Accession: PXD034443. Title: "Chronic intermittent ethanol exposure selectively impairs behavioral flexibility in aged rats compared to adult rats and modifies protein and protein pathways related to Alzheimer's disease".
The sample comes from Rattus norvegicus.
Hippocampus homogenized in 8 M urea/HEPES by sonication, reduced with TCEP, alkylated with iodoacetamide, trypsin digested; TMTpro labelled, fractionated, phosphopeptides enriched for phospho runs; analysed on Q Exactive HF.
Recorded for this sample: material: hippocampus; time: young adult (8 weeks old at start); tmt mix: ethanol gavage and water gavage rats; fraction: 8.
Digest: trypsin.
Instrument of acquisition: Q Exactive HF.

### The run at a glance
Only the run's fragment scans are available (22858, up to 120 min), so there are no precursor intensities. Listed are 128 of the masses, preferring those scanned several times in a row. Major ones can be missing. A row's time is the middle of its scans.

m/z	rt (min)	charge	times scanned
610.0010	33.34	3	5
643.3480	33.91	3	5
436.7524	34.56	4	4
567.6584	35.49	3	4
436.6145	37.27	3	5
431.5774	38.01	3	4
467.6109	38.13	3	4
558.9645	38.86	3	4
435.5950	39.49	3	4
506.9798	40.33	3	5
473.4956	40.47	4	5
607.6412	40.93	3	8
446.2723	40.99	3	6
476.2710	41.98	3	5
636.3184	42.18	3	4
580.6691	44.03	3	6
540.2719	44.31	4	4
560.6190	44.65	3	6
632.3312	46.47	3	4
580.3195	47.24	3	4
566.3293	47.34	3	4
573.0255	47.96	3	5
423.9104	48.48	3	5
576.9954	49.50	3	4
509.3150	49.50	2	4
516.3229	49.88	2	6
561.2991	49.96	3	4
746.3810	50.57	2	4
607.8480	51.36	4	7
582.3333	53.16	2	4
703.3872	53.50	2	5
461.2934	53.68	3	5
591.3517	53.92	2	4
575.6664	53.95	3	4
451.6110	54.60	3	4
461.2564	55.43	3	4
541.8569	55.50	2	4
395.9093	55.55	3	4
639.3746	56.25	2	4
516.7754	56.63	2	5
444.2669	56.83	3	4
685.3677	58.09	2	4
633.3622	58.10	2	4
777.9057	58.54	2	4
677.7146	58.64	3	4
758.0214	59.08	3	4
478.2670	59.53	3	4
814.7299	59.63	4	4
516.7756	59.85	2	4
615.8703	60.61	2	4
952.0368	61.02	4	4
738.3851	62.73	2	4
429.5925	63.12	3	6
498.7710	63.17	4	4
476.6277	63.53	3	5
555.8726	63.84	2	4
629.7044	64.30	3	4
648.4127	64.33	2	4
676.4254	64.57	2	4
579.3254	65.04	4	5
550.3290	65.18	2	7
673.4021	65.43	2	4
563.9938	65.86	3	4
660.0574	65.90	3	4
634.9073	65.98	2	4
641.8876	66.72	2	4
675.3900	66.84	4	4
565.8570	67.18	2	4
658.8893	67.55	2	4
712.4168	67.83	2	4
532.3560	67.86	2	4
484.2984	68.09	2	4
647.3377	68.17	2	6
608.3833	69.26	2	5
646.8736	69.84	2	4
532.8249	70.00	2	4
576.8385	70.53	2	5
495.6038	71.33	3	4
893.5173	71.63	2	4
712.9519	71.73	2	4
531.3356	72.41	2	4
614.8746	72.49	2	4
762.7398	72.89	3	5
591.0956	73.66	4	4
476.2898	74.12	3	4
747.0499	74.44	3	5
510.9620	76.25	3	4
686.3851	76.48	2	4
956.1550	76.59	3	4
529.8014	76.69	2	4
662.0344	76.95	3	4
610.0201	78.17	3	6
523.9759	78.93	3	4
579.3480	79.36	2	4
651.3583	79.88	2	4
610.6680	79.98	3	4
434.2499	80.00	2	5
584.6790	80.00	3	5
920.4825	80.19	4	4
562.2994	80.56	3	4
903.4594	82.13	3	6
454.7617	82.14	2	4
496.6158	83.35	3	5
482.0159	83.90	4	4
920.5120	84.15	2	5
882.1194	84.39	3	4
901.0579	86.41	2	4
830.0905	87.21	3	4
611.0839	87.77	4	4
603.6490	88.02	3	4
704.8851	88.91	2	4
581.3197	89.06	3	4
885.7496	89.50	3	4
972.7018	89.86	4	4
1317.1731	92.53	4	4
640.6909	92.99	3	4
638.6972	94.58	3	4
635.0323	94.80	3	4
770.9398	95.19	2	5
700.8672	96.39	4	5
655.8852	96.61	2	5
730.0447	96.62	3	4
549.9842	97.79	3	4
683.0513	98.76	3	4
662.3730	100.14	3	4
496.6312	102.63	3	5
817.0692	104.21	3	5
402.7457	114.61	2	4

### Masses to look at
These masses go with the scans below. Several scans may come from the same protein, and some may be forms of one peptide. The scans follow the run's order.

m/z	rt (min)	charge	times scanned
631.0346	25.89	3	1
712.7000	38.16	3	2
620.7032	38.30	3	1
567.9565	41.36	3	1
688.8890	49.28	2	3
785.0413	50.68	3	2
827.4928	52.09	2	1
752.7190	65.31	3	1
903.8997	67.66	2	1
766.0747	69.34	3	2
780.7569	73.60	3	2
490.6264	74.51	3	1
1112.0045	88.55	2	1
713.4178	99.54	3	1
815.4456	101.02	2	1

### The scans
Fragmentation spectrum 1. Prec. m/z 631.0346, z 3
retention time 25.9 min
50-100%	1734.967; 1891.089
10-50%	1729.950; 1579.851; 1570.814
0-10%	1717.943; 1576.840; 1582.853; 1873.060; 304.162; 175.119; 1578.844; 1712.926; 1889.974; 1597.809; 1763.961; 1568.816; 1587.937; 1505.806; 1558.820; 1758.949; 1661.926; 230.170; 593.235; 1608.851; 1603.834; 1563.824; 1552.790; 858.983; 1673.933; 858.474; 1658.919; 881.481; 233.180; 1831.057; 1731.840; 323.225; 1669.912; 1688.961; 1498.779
Fragment matches:
175.12 → y1
304.16 → y2
593.24 → y4
1587.94 → b5
1891.09 → parent
Putative IDs:
#1 [TMTpro]-K[TMTpro]K[TMTpro]EC[Carbamidomethyl]EER (probable, 90%)
Protein: Neurolysin, mitochondrial (Nln, P42676)

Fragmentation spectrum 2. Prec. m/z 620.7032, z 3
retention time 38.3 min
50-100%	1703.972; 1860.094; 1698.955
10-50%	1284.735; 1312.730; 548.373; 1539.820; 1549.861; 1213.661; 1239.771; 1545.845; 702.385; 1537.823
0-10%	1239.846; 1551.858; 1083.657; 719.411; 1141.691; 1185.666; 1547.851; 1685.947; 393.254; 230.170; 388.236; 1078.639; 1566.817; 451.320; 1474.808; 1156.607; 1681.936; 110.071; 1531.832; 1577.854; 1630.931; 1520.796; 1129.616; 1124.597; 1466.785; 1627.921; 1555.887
Fragment matches:
451.32 → y1
548.37 → y2
1141.69 → y9
719.41 → b4
1213.66 → b10
1312.73 → b11
702.39 → b4-NH3
1185.67 → a10
1284.74 → a11
1860.09 → parent
Putative IDs:
#1 [TMTpro]-SNGRPPTAGAVPK[TMTpro] (probable, 90%)
Protein: Transmembrane protein 63B (Tmem63b, A0ABK0LLA6)

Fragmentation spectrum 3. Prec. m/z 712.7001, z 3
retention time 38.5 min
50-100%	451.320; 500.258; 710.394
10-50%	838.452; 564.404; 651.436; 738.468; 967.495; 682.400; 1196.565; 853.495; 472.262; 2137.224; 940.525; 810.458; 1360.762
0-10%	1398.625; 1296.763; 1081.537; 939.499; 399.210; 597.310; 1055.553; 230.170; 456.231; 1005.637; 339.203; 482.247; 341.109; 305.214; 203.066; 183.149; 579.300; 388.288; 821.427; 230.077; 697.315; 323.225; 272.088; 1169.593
Fragment matches:
451.32 → y1
564.40 → y2
651.44 → y3
738.47 → y4
853.50 → y5
940.53 → y6
1055.55 → y7
1169.59 → y8
399.21 → b3
500.26 → b4
597.31 → b5
710.39 → b6
838.45 → b7
967.50 → b8
1081.54 → b9
1196.57 → b10
1398.63 → b12
482.25 → b4-H2O
579.30 → b5-H2O
821.43 → b7-NH3
472.26 → a4
682.40 → a6
810.46 → a7
939.50 → a8
203.07 → int. DS
230.08 → int. ND
339.20 → int. PLQ
697.32 → int. PLQEND
305.21 → cleaved tag
Putative IDs:
#1 RQNTPLQENDSDSSLK[TMTpro] (secure, 99%)
Protein: LIM and calponin homology domains 1 (Limch1, A0A8I5XVC5)

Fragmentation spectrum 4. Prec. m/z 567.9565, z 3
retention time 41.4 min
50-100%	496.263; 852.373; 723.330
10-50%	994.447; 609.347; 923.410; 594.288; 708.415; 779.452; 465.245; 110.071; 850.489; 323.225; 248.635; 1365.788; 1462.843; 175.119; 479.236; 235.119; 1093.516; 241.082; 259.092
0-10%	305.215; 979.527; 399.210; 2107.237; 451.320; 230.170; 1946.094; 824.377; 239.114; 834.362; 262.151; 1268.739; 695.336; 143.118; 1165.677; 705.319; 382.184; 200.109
Fragment matches:
175.12 → y1
262.15 → y2
399.21 → y3
200.11 → y3++
496.26 → y4
248.64 → y4++
609.35 → y5
708.42 → y6
779.45 → y7
850.49 → y8
979.53 → y9
465.25 → b1
594.29 → b2
723.33 → b3
852.37 → b4
923.41 → b5
994.45 → b6
1093.52 → b7
382.18 → y3-NH3
479.24 → y4-NH3
705.32 → b3-H2O
834.36 → b4-H2O
695.34 → a3
824.38 → a4
235.12 → int. PH
241.08 → int. EE-H2O
259.09 → int. EE
110.07 → imm(H)
305.22 → cleaved tag
Putative IDs:
#1 [TMTpro]-C[Carbamidomethyl]EEEAAVLPHSR (secure, 99%)
Protein: LIM and calponin homology domains 1 (Limch1, A0A8I5XVC5)

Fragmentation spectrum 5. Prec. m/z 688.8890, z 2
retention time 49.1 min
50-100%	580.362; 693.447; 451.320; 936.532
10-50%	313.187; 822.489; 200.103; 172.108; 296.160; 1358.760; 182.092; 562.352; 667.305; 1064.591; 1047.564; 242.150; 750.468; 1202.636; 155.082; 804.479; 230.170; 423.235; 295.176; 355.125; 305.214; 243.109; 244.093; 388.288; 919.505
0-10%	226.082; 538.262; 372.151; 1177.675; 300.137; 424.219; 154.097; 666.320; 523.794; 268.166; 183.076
Fragment matches:
451.32 → y1
580.36 → y2
693.45 → y3
822.49 → y4
936.53 → y5
1064.59 → y6
1177.68 → y7
200.10 → b2
313.19 → b3
562.35 → y2-H2O
804.48 → y4-H2O
919.51 → y5-NH3
1047.56 → y6-NH3
523.79 → y6-H2O++
182.09 → b2-H2O
183.08 → b2-NH3
295.18 → b3-H2O
296.16 → b3-NH3
423.24 → b4-H2O
424.22 → b4-NH3
538.26 → b5-NH3
666.32 → b6-H2O
667.31 → b6-NH3
172.11 → a2
226.08 → int. NE-H2O
242.15 → int. LQ
243.11 → int. QN
244.09 → int. NE
372.15 → int. QNE
305.21 → cleaved tag
Putative IDs:
#1 QALQNELEK[TMTpro] (secure, 99%)
Protein: MTCL family member 3 (Mtcl3, A0ABK0L8H3)

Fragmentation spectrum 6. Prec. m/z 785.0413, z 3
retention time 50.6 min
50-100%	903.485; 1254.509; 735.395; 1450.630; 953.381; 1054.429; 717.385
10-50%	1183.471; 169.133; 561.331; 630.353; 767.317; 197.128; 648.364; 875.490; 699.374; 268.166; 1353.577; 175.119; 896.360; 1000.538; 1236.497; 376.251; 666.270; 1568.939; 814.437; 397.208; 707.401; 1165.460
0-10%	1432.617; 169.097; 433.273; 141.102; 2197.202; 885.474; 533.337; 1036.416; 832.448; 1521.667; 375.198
Fragment matches:
175.12 → y1
375.20 → y3
666.27 → y5
767.32 → y6
896.36 → y7
953.38 → y8
1054.43 → y9
1183.47 → y10
1254.51 → y11
1353.58 → y12
1450.63 → y13
1521.67 → y14
376.25 → b1
433.27 → b2
561.33 → b3
648.36 → b4
735.40 → b5
832.45 → b6
903.49 → b7
1000.54 → b8
1036.42 → y9-H2O
1165.46 → y10-H2O
1236.50 → y11-H2O
1432.62 → y13-H2O
630.35 → b4-H2O
717.39 → b5-H2O
814.44 → b6-H2O
885.47 → b7-H2O
533.34 → a3
707.40 → a5
875.49 → a7
141.10 → int. PA-CO
169.10 → int. PA
169.13 → int. PV-CO
197.13 → int. PV
268.17 → int. APV
397.21 → int. PVAE
Putative IDs:
#1 [TMTpro]-AGQSSPAPVAETGETC[Carbamidomethyl]MAER (secure, 99%)
Protein: a variant or close relative of Adenomatous polyposis coli protein (Apc, P70478)

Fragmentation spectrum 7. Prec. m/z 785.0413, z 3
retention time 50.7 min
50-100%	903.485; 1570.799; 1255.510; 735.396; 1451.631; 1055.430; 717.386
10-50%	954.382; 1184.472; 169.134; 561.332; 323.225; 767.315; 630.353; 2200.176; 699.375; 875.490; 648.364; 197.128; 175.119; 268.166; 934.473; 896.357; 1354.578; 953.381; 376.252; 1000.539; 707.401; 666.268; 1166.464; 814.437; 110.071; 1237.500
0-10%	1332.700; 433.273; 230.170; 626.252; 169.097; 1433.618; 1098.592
Same precursor as scan 6 and at about the same time. The peaks in common include that scan's b5, b7, b8, y1, y5, y6, y7 and y8.
Fragment matches:
175.12 → y1
666.27 → y5
767.32 → y6
896.36 → y7
953.38 → y8
376.25 → b1
433.27 → b2
561.33 → b3
648.36 → b4
735.40 → b5
903.49 → b7
1000.54 → b8
630.35 → b4-H2O
717.39 → b5-H2O
814.44 → b6-H2O
707.40 → a5
875.49 → a7
169.10 → int. PA
169.13 → int. PV-CO
197.13 → int. PV
268.17 → int. APV
Putative IDs:
#1 [TMTpro]-AGQSSPAPVAETGETC[Carbamidomethyl]MAER (secure, 99%)
Protein: a variant or close relative of Adenomatous polyposis coli protein (Apc, P70478)

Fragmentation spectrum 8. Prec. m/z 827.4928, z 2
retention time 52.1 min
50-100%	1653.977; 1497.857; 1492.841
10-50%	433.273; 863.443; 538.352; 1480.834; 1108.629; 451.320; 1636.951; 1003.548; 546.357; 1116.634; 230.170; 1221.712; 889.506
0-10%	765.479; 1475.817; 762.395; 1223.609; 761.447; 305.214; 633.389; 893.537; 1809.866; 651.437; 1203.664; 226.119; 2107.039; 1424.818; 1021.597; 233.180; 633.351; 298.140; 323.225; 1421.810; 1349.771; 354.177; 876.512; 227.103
Fragment matches:
451.32 → y1
538.35 → y2
651.44 → y3
765.48 → y4
893.54 → y5
1021.60 → y6
1108.63 → y7
1221.71 → y8
433.27 → b1
546.36 → b2
633.39 → b3
761.45 → b4
889.51 → b5
1003.55 → b6
1116.63 → b7
1203.66 → b8
876.51 → y5-NH3
1653.98 → parent
305.21 → cleaved tag
Putative IDs:
#1 [TMTpro]-QLSQQNLSK[TMTpro] (secure, 99%)
Protein: Adenomatous polyposis coli protein (Apc, P70478)

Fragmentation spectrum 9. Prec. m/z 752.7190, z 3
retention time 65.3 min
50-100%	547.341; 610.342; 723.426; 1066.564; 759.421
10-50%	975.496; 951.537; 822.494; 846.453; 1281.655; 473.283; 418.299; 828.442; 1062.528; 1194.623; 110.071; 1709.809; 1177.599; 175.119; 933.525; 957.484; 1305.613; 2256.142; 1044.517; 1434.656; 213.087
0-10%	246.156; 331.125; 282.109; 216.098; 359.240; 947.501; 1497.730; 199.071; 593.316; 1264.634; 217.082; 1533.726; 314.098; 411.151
Fragment matches:
175.12 → y1
246.16 → y2
359.24 → y3
473.28 → y4
610.34 → y5
723.43 → y6
822.49 → y7
951.54 → y8
1066.56 → y9
1194.62 → y10
1281.66 → y11
1497.73 → y13
1709.81 → y15
418.30 → b1
547.34 → b2
759.42 → b4
846.45 → b5
975.50 → b6
1062.53 → b7
1305.61 → b9
1434.66 → b10
1533.73 → b11
593.32 → y5-NH3
933.53 → y8-H2O
1177.60 → y10-NH3
1264.63 → y11-NH3
828.44 → b5-H2O
957.48 → b6-H2O
1044.52 → b7-H2O
947.50 → a6
2256.14 → parent
199.07 → int. SE-H2O
213.09 → int. PD
216.10 → int. SQ
217.08 → int. SE
331.13 → int. SQD
110.07 → imm(H)
Putative IDs:
#1 [TMTpro]-IEPDSESQDEVIHNIAR (secure, 99%)
Protein: BH3-interacting domain death agonist (Bid, Q9JLT6)

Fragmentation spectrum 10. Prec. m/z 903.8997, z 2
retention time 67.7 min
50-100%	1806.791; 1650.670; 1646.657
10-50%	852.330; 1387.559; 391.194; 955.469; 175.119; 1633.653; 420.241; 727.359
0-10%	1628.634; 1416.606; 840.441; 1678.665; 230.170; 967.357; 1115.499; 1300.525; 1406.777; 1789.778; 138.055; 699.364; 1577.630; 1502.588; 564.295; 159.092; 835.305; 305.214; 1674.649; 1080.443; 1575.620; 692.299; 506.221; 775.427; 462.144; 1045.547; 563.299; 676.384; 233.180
Fragment matches:
175.12 → y1
391.19 → y3
506.22 → y4
692.30 → y5
852.33 → y6
967.36 → y7
1080.44 → y8
1300.53 → y10
1387.56 → y11
420.24 → b1
564.30 → b3
727.36 → b4
840.44 → b5
955.47 → b6
1115.50 → b7
1416.61 → b9
835.31 → y6-NH3
699.36 → a4
1806.79 → parent
462.14 → int. DC[Carbamidomethyl]W
159.09 → imm(W)
305.21 → cleaved tag
Putative IDs:
#1 [TMTpro]-DSGYIDC[Carbamidomethyl]WDSER (secure, 99%)
Protein: LIM and calponin homology domains 1 (Limch1, A0A8I5XVC5)

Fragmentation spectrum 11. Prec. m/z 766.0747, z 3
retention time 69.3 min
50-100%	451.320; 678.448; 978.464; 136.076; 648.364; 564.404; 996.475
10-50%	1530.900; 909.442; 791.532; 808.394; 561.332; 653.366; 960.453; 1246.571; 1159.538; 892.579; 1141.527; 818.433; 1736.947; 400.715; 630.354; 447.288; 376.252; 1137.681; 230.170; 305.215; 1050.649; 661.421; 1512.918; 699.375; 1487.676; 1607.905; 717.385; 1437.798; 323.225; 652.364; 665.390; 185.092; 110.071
Fragment matches:
451.32 → y1
564.40 → y2
678.45 → y3
791.53 → y4
892.58 → y5
1050.65 → y7
1137.68 → y8
376.25 → b1
447.29 → b2
561.33 → b3
648.36 → b4
808.39 → b5
909.44 → b6
996.48 → b7
1159.54 → b8
1246.57 → b9
661.42 → y3-NH3
630.35 → b4-H2O
978.46 → b7-H2O
1141.53 → b8-H2O
1487.68 → b12-H2O
136.08 → imm(Y)
305.22 → cleaved tag
Putative IDs:
#1 [TMTpro]-AANSC[Carbamidomethyl]TSYSGTTLNLK[TMTpro] (secure, 99%)
Protein: LIM and calponin homology domains 1 (Limch1, A0A8I5XVC5)

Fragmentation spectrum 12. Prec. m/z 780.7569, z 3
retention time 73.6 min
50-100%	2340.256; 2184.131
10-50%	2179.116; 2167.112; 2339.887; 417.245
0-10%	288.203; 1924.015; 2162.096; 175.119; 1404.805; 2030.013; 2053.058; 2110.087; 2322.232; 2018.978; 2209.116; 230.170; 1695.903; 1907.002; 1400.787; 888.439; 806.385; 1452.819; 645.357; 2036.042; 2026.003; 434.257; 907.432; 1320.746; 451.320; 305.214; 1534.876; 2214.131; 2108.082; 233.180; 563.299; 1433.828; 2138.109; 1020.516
Fragment matches:
175.12 → y1
288.20 → y2
417.25 → y3
645.36 → y5
888.44 → y7
1320.75 → y8
1433.83 → y9
1534.88 → y10
1907.00 → y13
434.26 → b1
563.30 → b2
806.39 → b4
907.43 → b5
1020.52 → b6
1452.82 → b7
1695.90 → b9
1924.02 → b11
2053.06 → b12
2036.04 → b12-NH3
2340.26 → parent
305.21 → cleaved tag
Putative IDs:
#1 [TMTpro]-EENETLK[TMTpro]NEIDELR (secure, 99%)
Protein: MTCL family member 3 (Mtcl3, A0ABK0L8H3)

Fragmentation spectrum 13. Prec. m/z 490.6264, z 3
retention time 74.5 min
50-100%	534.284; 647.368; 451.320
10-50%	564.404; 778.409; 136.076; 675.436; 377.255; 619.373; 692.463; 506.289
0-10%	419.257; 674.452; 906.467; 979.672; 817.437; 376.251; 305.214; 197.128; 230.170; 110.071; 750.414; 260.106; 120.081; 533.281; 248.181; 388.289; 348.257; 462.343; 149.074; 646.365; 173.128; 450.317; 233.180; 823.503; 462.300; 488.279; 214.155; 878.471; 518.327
Fragment matches:
451.32 → y1
564.40 → y2
692.46 → y3
823.50 → y4
419.26 → b1
534.28 → b2
647.37 → b3
778.41 → b4
906.47 → b5
674.45 → y3-H2O
675.44 → y3-NH3
506.29 → a2
619.37 → a3
750.41 → a4
878.47 → a5
260.11 → int. MQ
305.21 → cleaved tag
Putative IDs:
#1 [TMTpro]-NDLMQLK[TMTpro] (secure, 99%)
Protein: Calcium-binding and coiled-coil domain-containing protein 1 (Calcoco1, Q66HR5)

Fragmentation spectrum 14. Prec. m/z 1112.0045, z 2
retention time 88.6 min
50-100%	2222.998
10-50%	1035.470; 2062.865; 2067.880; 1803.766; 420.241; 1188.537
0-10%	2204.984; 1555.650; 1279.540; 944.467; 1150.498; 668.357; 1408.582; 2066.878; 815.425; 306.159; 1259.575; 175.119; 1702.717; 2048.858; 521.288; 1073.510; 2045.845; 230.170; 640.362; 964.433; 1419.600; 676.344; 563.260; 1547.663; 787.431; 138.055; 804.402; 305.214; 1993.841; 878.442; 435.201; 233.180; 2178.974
Fragment matches:
175.12 → y1
306.16 → y2
435.20 → y3
563.26 → y4
676.34 → y5
804.40 → y6
964.43 → y7
1035.47 → y8
1150.50 → y9
1279.54 → y10
1408.58 → y11
1555.65 → y12
1702.72 → y13
1803.77 → y14
420.24 → b1
521.29 → b2
668.36 → b3
815.43 → b4
944.47 → b5
1073.51 → b6
1188.54 → b7
1259.58 → b8
1419.60 → b9
1547.66 → b10
640.36 → a3
787.43 → a4
2223.00 → parent
305.21 → cleaved tag
Putative IDs:
#1 [TMTpro]-DTFFEEDAC[Carbamidomethyl]QLQEMR (secure, 99%)
Protein: MTCL family member 3 (Mtcl3, A0ABK0L8H3)

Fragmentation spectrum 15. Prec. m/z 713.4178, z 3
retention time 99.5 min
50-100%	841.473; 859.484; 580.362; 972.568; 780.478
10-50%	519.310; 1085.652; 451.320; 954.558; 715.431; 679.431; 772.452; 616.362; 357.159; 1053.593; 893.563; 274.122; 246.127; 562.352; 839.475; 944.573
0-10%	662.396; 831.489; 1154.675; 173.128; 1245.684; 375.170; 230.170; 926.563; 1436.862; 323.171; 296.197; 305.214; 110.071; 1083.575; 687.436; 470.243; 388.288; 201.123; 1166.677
Fragment matches:
451.32 → y1
580.36 → y2
679.43 → y3
780.48 → y4
893.56 → y5
1053.59 → y6
1166.68 → y7
519.31 → b2
616.36 → b3
715.43 → b4
772.45 → b5
859.48 → b6
972.57 → b7
1085.65 → b8
1245.68 → b9
562.35 → y2-H2O
841.47 → b6-H2O
954.56 → b7-H2O
687.44 → a4
831.49 → a6
944.57 → a7
173.13 → int. SI-CO
201.12 → int. SI
246.13 → int. IC[Carbamidomethyl]-CO
274.12 → int. IC[Carbamidomethyl]
296.20 → int. VPV
357.16 → int. C[Carbamidomethyl]IT-H2O
375.17 → int. C[Carbamidomethyl]IT
305.21 → cleaved tag
Putative IDs:
#1 [TMTpro]-DVPVGSIIC[Carbamidomethyl]ITVEK[TMTpro] (secure, 99%)
Protein: Dihydrolipoyllysine-residue acetyltransferase component of pyruvate dehydrogenase complex, mitochondrial (Dlat, P08461)

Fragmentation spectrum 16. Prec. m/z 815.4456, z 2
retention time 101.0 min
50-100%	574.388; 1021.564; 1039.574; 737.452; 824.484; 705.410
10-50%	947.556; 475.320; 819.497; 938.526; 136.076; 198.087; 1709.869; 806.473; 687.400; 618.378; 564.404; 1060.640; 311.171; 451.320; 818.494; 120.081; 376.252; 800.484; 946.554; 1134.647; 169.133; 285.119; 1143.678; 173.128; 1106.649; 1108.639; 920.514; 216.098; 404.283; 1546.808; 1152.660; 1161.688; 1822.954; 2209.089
Fragment matches:
376.25 → b1
475.32 → b2
574.39 → b3
737.45 → b4
824.48 → b5
938.53 → b6
1039.57 → b7
1152.66 → b8
806.47 → b5-H2O
920.51 → b6-H2O
1021.56 → b7-H2O
1134.65 → b8-H2O
198.09 → int. NT-H2O
216.10 → int. NT
136.08 → imm(Y)
Putative IDs:
#1 [TMTpro]-AVVYSNTIQSIM (secure, 99%)
Protein: Guanine nucleotide-binding protein G(i) subunit alpha-2 (Gnai2, P04897)

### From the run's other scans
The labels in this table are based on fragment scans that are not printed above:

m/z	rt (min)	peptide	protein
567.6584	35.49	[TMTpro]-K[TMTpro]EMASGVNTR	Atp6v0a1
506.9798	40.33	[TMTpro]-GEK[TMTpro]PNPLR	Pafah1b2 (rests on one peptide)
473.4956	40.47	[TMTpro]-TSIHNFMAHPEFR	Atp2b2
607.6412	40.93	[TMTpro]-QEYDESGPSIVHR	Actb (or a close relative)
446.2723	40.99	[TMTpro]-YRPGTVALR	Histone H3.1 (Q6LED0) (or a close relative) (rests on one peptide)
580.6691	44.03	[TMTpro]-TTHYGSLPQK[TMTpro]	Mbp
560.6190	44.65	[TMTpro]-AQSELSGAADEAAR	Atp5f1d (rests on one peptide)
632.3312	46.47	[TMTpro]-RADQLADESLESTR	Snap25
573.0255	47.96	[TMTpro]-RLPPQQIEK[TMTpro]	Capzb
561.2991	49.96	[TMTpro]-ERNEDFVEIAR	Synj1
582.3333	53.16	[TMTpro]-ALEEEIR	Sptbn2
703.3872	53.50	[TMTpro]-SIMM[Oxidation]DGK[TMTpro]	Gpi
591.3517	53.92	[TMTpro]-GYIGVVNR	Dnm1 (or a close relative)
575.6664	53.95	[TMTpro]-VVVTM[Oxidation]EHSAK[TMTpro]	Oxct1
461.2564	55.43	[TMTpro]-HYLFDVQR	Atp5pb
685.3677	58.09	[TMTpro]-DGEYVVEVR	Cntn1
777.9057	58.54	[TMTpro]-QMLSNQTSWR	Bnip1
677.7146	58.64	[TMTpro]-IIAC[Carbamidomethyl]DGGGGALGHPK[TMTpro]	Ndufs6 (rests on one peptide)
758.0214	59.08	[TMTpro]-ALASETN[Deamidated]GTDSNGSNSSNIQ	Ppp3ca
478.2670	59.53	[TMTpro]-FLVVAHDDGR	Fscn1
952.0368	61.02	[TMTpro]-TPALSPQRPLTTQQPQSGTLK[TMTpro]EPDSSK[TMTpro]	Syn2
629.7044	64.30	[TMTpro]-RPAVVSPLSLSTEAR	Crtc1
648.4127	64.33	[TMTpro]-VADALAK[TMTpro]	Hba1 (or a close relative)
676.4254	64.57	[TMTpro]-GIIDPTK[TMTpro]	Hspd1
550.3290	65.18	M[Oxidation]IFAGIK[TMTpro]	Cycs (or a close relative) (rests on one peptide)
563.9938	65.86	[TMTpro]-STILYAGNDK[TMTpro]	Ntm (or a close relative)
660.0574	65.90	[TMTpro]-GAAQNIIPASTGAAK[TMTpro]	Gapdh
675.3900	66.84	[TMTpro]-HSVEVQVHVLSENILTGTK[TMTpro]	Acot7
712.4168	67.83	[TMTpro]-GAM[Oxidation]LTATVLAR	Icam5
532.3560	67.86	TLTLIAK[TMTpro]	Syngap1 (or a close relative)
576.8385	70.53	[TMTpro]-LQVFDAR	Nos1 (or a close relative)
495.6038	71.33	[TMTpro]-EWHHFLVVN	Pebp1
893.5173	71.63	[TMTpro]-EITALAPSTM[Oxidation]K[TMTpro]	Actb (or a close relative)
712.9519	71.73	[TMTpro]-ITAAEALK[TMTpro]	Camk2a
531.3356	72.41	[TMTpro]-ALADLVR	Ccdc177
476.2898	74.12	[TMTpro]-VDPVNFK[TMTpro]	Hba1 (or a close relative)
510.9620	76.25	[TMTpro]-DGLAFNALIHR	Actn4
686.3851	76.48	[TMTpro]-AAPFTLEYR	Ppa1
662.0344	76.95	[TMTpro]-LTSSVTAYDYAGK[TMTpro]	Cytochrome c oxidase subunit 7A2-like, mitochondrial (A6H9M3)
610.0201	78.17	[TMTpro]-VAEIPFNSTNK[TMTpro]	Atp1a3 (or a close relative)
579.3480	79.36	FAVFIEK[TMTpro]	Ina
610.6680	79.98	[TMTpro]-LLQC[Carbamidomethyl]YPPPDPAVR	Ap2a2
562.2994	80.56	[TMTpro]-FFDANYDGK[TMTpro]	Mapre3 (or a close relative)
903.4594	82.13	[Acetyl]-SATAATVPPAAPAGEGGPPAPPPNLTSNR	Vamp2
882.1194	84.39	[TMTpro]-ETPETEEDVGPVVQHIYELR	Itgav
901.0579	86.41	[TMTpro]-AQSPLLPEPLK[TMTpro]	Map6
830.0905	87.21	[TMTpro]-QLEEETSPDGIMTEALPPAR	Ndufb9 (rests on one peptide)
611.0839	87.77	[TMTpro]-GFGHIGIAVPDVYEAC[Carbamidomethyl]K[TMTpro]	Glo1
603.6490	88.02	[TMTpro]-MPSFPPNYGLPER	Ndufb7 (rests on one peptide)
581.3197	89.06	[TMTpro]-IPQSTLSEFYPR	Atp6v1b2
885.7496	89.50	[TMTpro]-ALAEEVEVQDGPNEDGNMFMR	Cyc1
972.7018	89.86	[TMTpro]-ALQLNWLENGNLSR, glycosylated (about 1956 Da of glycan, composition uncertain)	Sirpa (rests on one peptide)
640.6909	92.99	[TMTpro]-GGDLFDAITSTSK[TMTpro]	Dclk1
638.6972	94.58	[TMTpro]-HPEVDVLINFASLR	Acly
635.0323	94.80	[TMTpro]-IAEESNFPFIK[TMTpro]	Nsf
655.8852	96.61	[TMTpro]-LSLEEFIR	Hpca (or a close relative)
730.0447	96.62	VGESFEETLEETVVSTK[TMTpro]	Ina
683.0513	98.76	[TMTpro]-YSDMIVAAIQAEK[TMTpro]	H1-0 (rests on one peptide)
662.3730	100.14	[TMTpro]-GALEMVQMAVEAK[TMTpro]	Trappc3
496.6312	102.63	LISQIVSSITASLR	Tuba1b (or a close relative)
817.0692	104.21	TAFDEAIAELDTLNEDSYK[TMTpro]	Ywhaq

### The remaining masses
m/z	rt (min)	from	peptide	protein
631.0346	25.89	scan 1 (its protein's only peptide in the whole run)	[TMTpro]-K[TMTpro]K[TMTpro]EC[Carbamidomethyl]EER	Nln (rests on one peptide)
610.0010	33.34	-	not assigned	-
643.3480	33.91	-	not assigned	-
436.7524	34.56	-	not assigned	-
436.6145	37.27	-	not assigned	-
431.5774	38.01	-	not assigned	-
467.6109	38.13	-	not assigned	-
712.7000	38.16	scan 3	RQNTPLQENDSDSSLK[TMTpro]	Limch1
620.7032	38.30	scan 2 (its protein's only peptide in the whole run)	[TMTpro]-SNGRPPTAGAVPK[TMTpro]	Tmem63b (rests on one peptide)
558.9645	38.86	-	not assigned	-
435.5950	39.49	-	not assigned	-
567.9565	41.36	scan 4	[TMTpro]-C[Carbamidomethyl]EEEAAVLPHSR	Limch1
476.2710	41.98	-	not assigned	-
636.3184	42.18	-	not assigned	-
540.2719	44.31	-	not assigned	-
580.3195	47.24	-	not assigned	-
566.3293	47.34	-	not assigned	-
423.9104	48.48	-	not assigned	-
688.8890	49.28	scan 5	QALQNELEK[TMTpro]	Mtcl3
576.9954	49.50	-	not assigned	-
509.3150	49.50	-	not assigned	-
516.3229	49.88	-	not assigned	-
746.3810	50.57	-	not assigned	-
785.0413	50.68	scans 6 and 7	[TMTpro]-AGQSSPAPVAETGETC[Carbamidomethyl]MAER	a variant or close relative of Apc
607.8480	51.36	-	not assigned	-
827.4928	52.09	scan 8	[TMTpro]-QLSQQNLSK[TMTpro]	Apc
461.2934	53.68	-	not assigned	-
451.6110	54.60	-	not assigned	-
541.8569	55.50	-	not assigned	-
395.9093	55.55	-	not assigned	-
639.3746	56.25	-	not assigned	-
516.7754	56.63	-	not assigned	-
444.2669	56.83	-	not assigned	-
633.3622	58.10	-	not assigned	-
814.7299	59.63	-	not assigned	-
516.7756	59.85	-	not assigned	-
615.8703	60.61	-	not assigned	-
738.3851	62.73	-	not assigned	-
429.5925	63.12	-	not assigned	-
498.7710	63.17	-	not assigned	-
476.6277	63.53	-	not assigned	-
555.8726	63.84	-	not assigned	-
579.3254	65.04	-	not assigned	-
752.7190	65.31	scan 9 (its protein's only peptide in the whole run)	[TMTpro]-IEPDSESQDEVIHNIAR	Bid (rests on one peptide)
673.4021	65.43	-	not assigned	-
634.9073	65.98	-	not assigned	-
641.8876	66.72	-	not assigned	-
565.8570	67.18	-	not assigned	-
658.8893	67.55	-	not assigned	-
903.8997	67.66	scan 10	[TMTpro]-DSGYIDC[Carbamidomethyl]WDSER	Limch1
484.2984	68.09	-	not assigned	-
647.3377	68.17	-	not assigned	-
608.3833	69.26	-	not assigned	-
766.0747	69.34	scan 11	[TMTpro]-AANSC[Carbamidomethyl]TSYSGTTLNLK[TMTpro]	Limch1
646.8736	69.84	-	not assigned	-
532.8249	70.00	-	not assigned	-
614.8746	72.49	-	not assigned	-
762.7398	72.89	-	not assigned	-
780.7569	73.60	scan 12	[TMTpro]-EENETLK[TMTpro]NEIDELR	Mtcl3
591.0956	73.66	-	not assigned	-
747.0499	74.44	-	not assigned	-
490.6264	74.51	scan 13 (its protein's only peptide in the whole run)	[TMTpro]-NDLMQLK[TMTpro]	Calcoco1 (rests on one peptide)
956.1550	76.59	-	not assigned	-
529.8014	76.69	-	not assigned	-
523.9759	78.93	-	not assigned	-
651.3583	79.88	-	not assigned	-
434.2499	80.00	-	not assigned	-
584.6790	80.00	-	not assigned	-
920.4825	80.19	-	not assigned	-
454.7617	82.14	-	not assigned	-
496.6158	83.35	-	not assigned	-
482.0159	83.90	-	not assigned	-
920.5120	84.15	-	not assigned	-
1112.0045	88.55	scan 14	[TMTpro]-DTFFEEDAC[Carbamidomethyl]QLQEMR	Mtcl3
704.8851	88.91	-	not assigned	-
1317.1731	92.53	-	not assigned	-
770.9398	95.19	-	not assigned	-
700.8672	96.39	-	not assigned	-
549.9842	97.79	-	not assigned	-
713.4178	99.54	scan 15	[TMTpro]-DVPVGSIIC[Carbamidomethyl]ITVEK[TMTpro]	Dlat
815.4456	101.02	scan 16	[TMTpro]-AVVYSNTIQSIM	Gnai2
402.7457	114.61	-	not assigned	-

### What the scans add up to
- Scans 3, 4, 10 and 11: 4 peptides of LIM and calponin homology domains 1 (Limch1, A0A8I5XVC5). These scans cover residues 136-151, 176-187, 783-794 and 1345-1360 of its 1561 residues.
- Scans 5, 12 and 14: 3 peptides of MTCL family member 3 (Mtcl3, A0ABK0L8H3). These scans cover residues 358-371, 379-393 and 481-489 of its 974 residues.
- Scans 6, 7 and 8: 2 peptides of Adenomatous polyposis coli protein (Apc, P70478) or of its close relatives.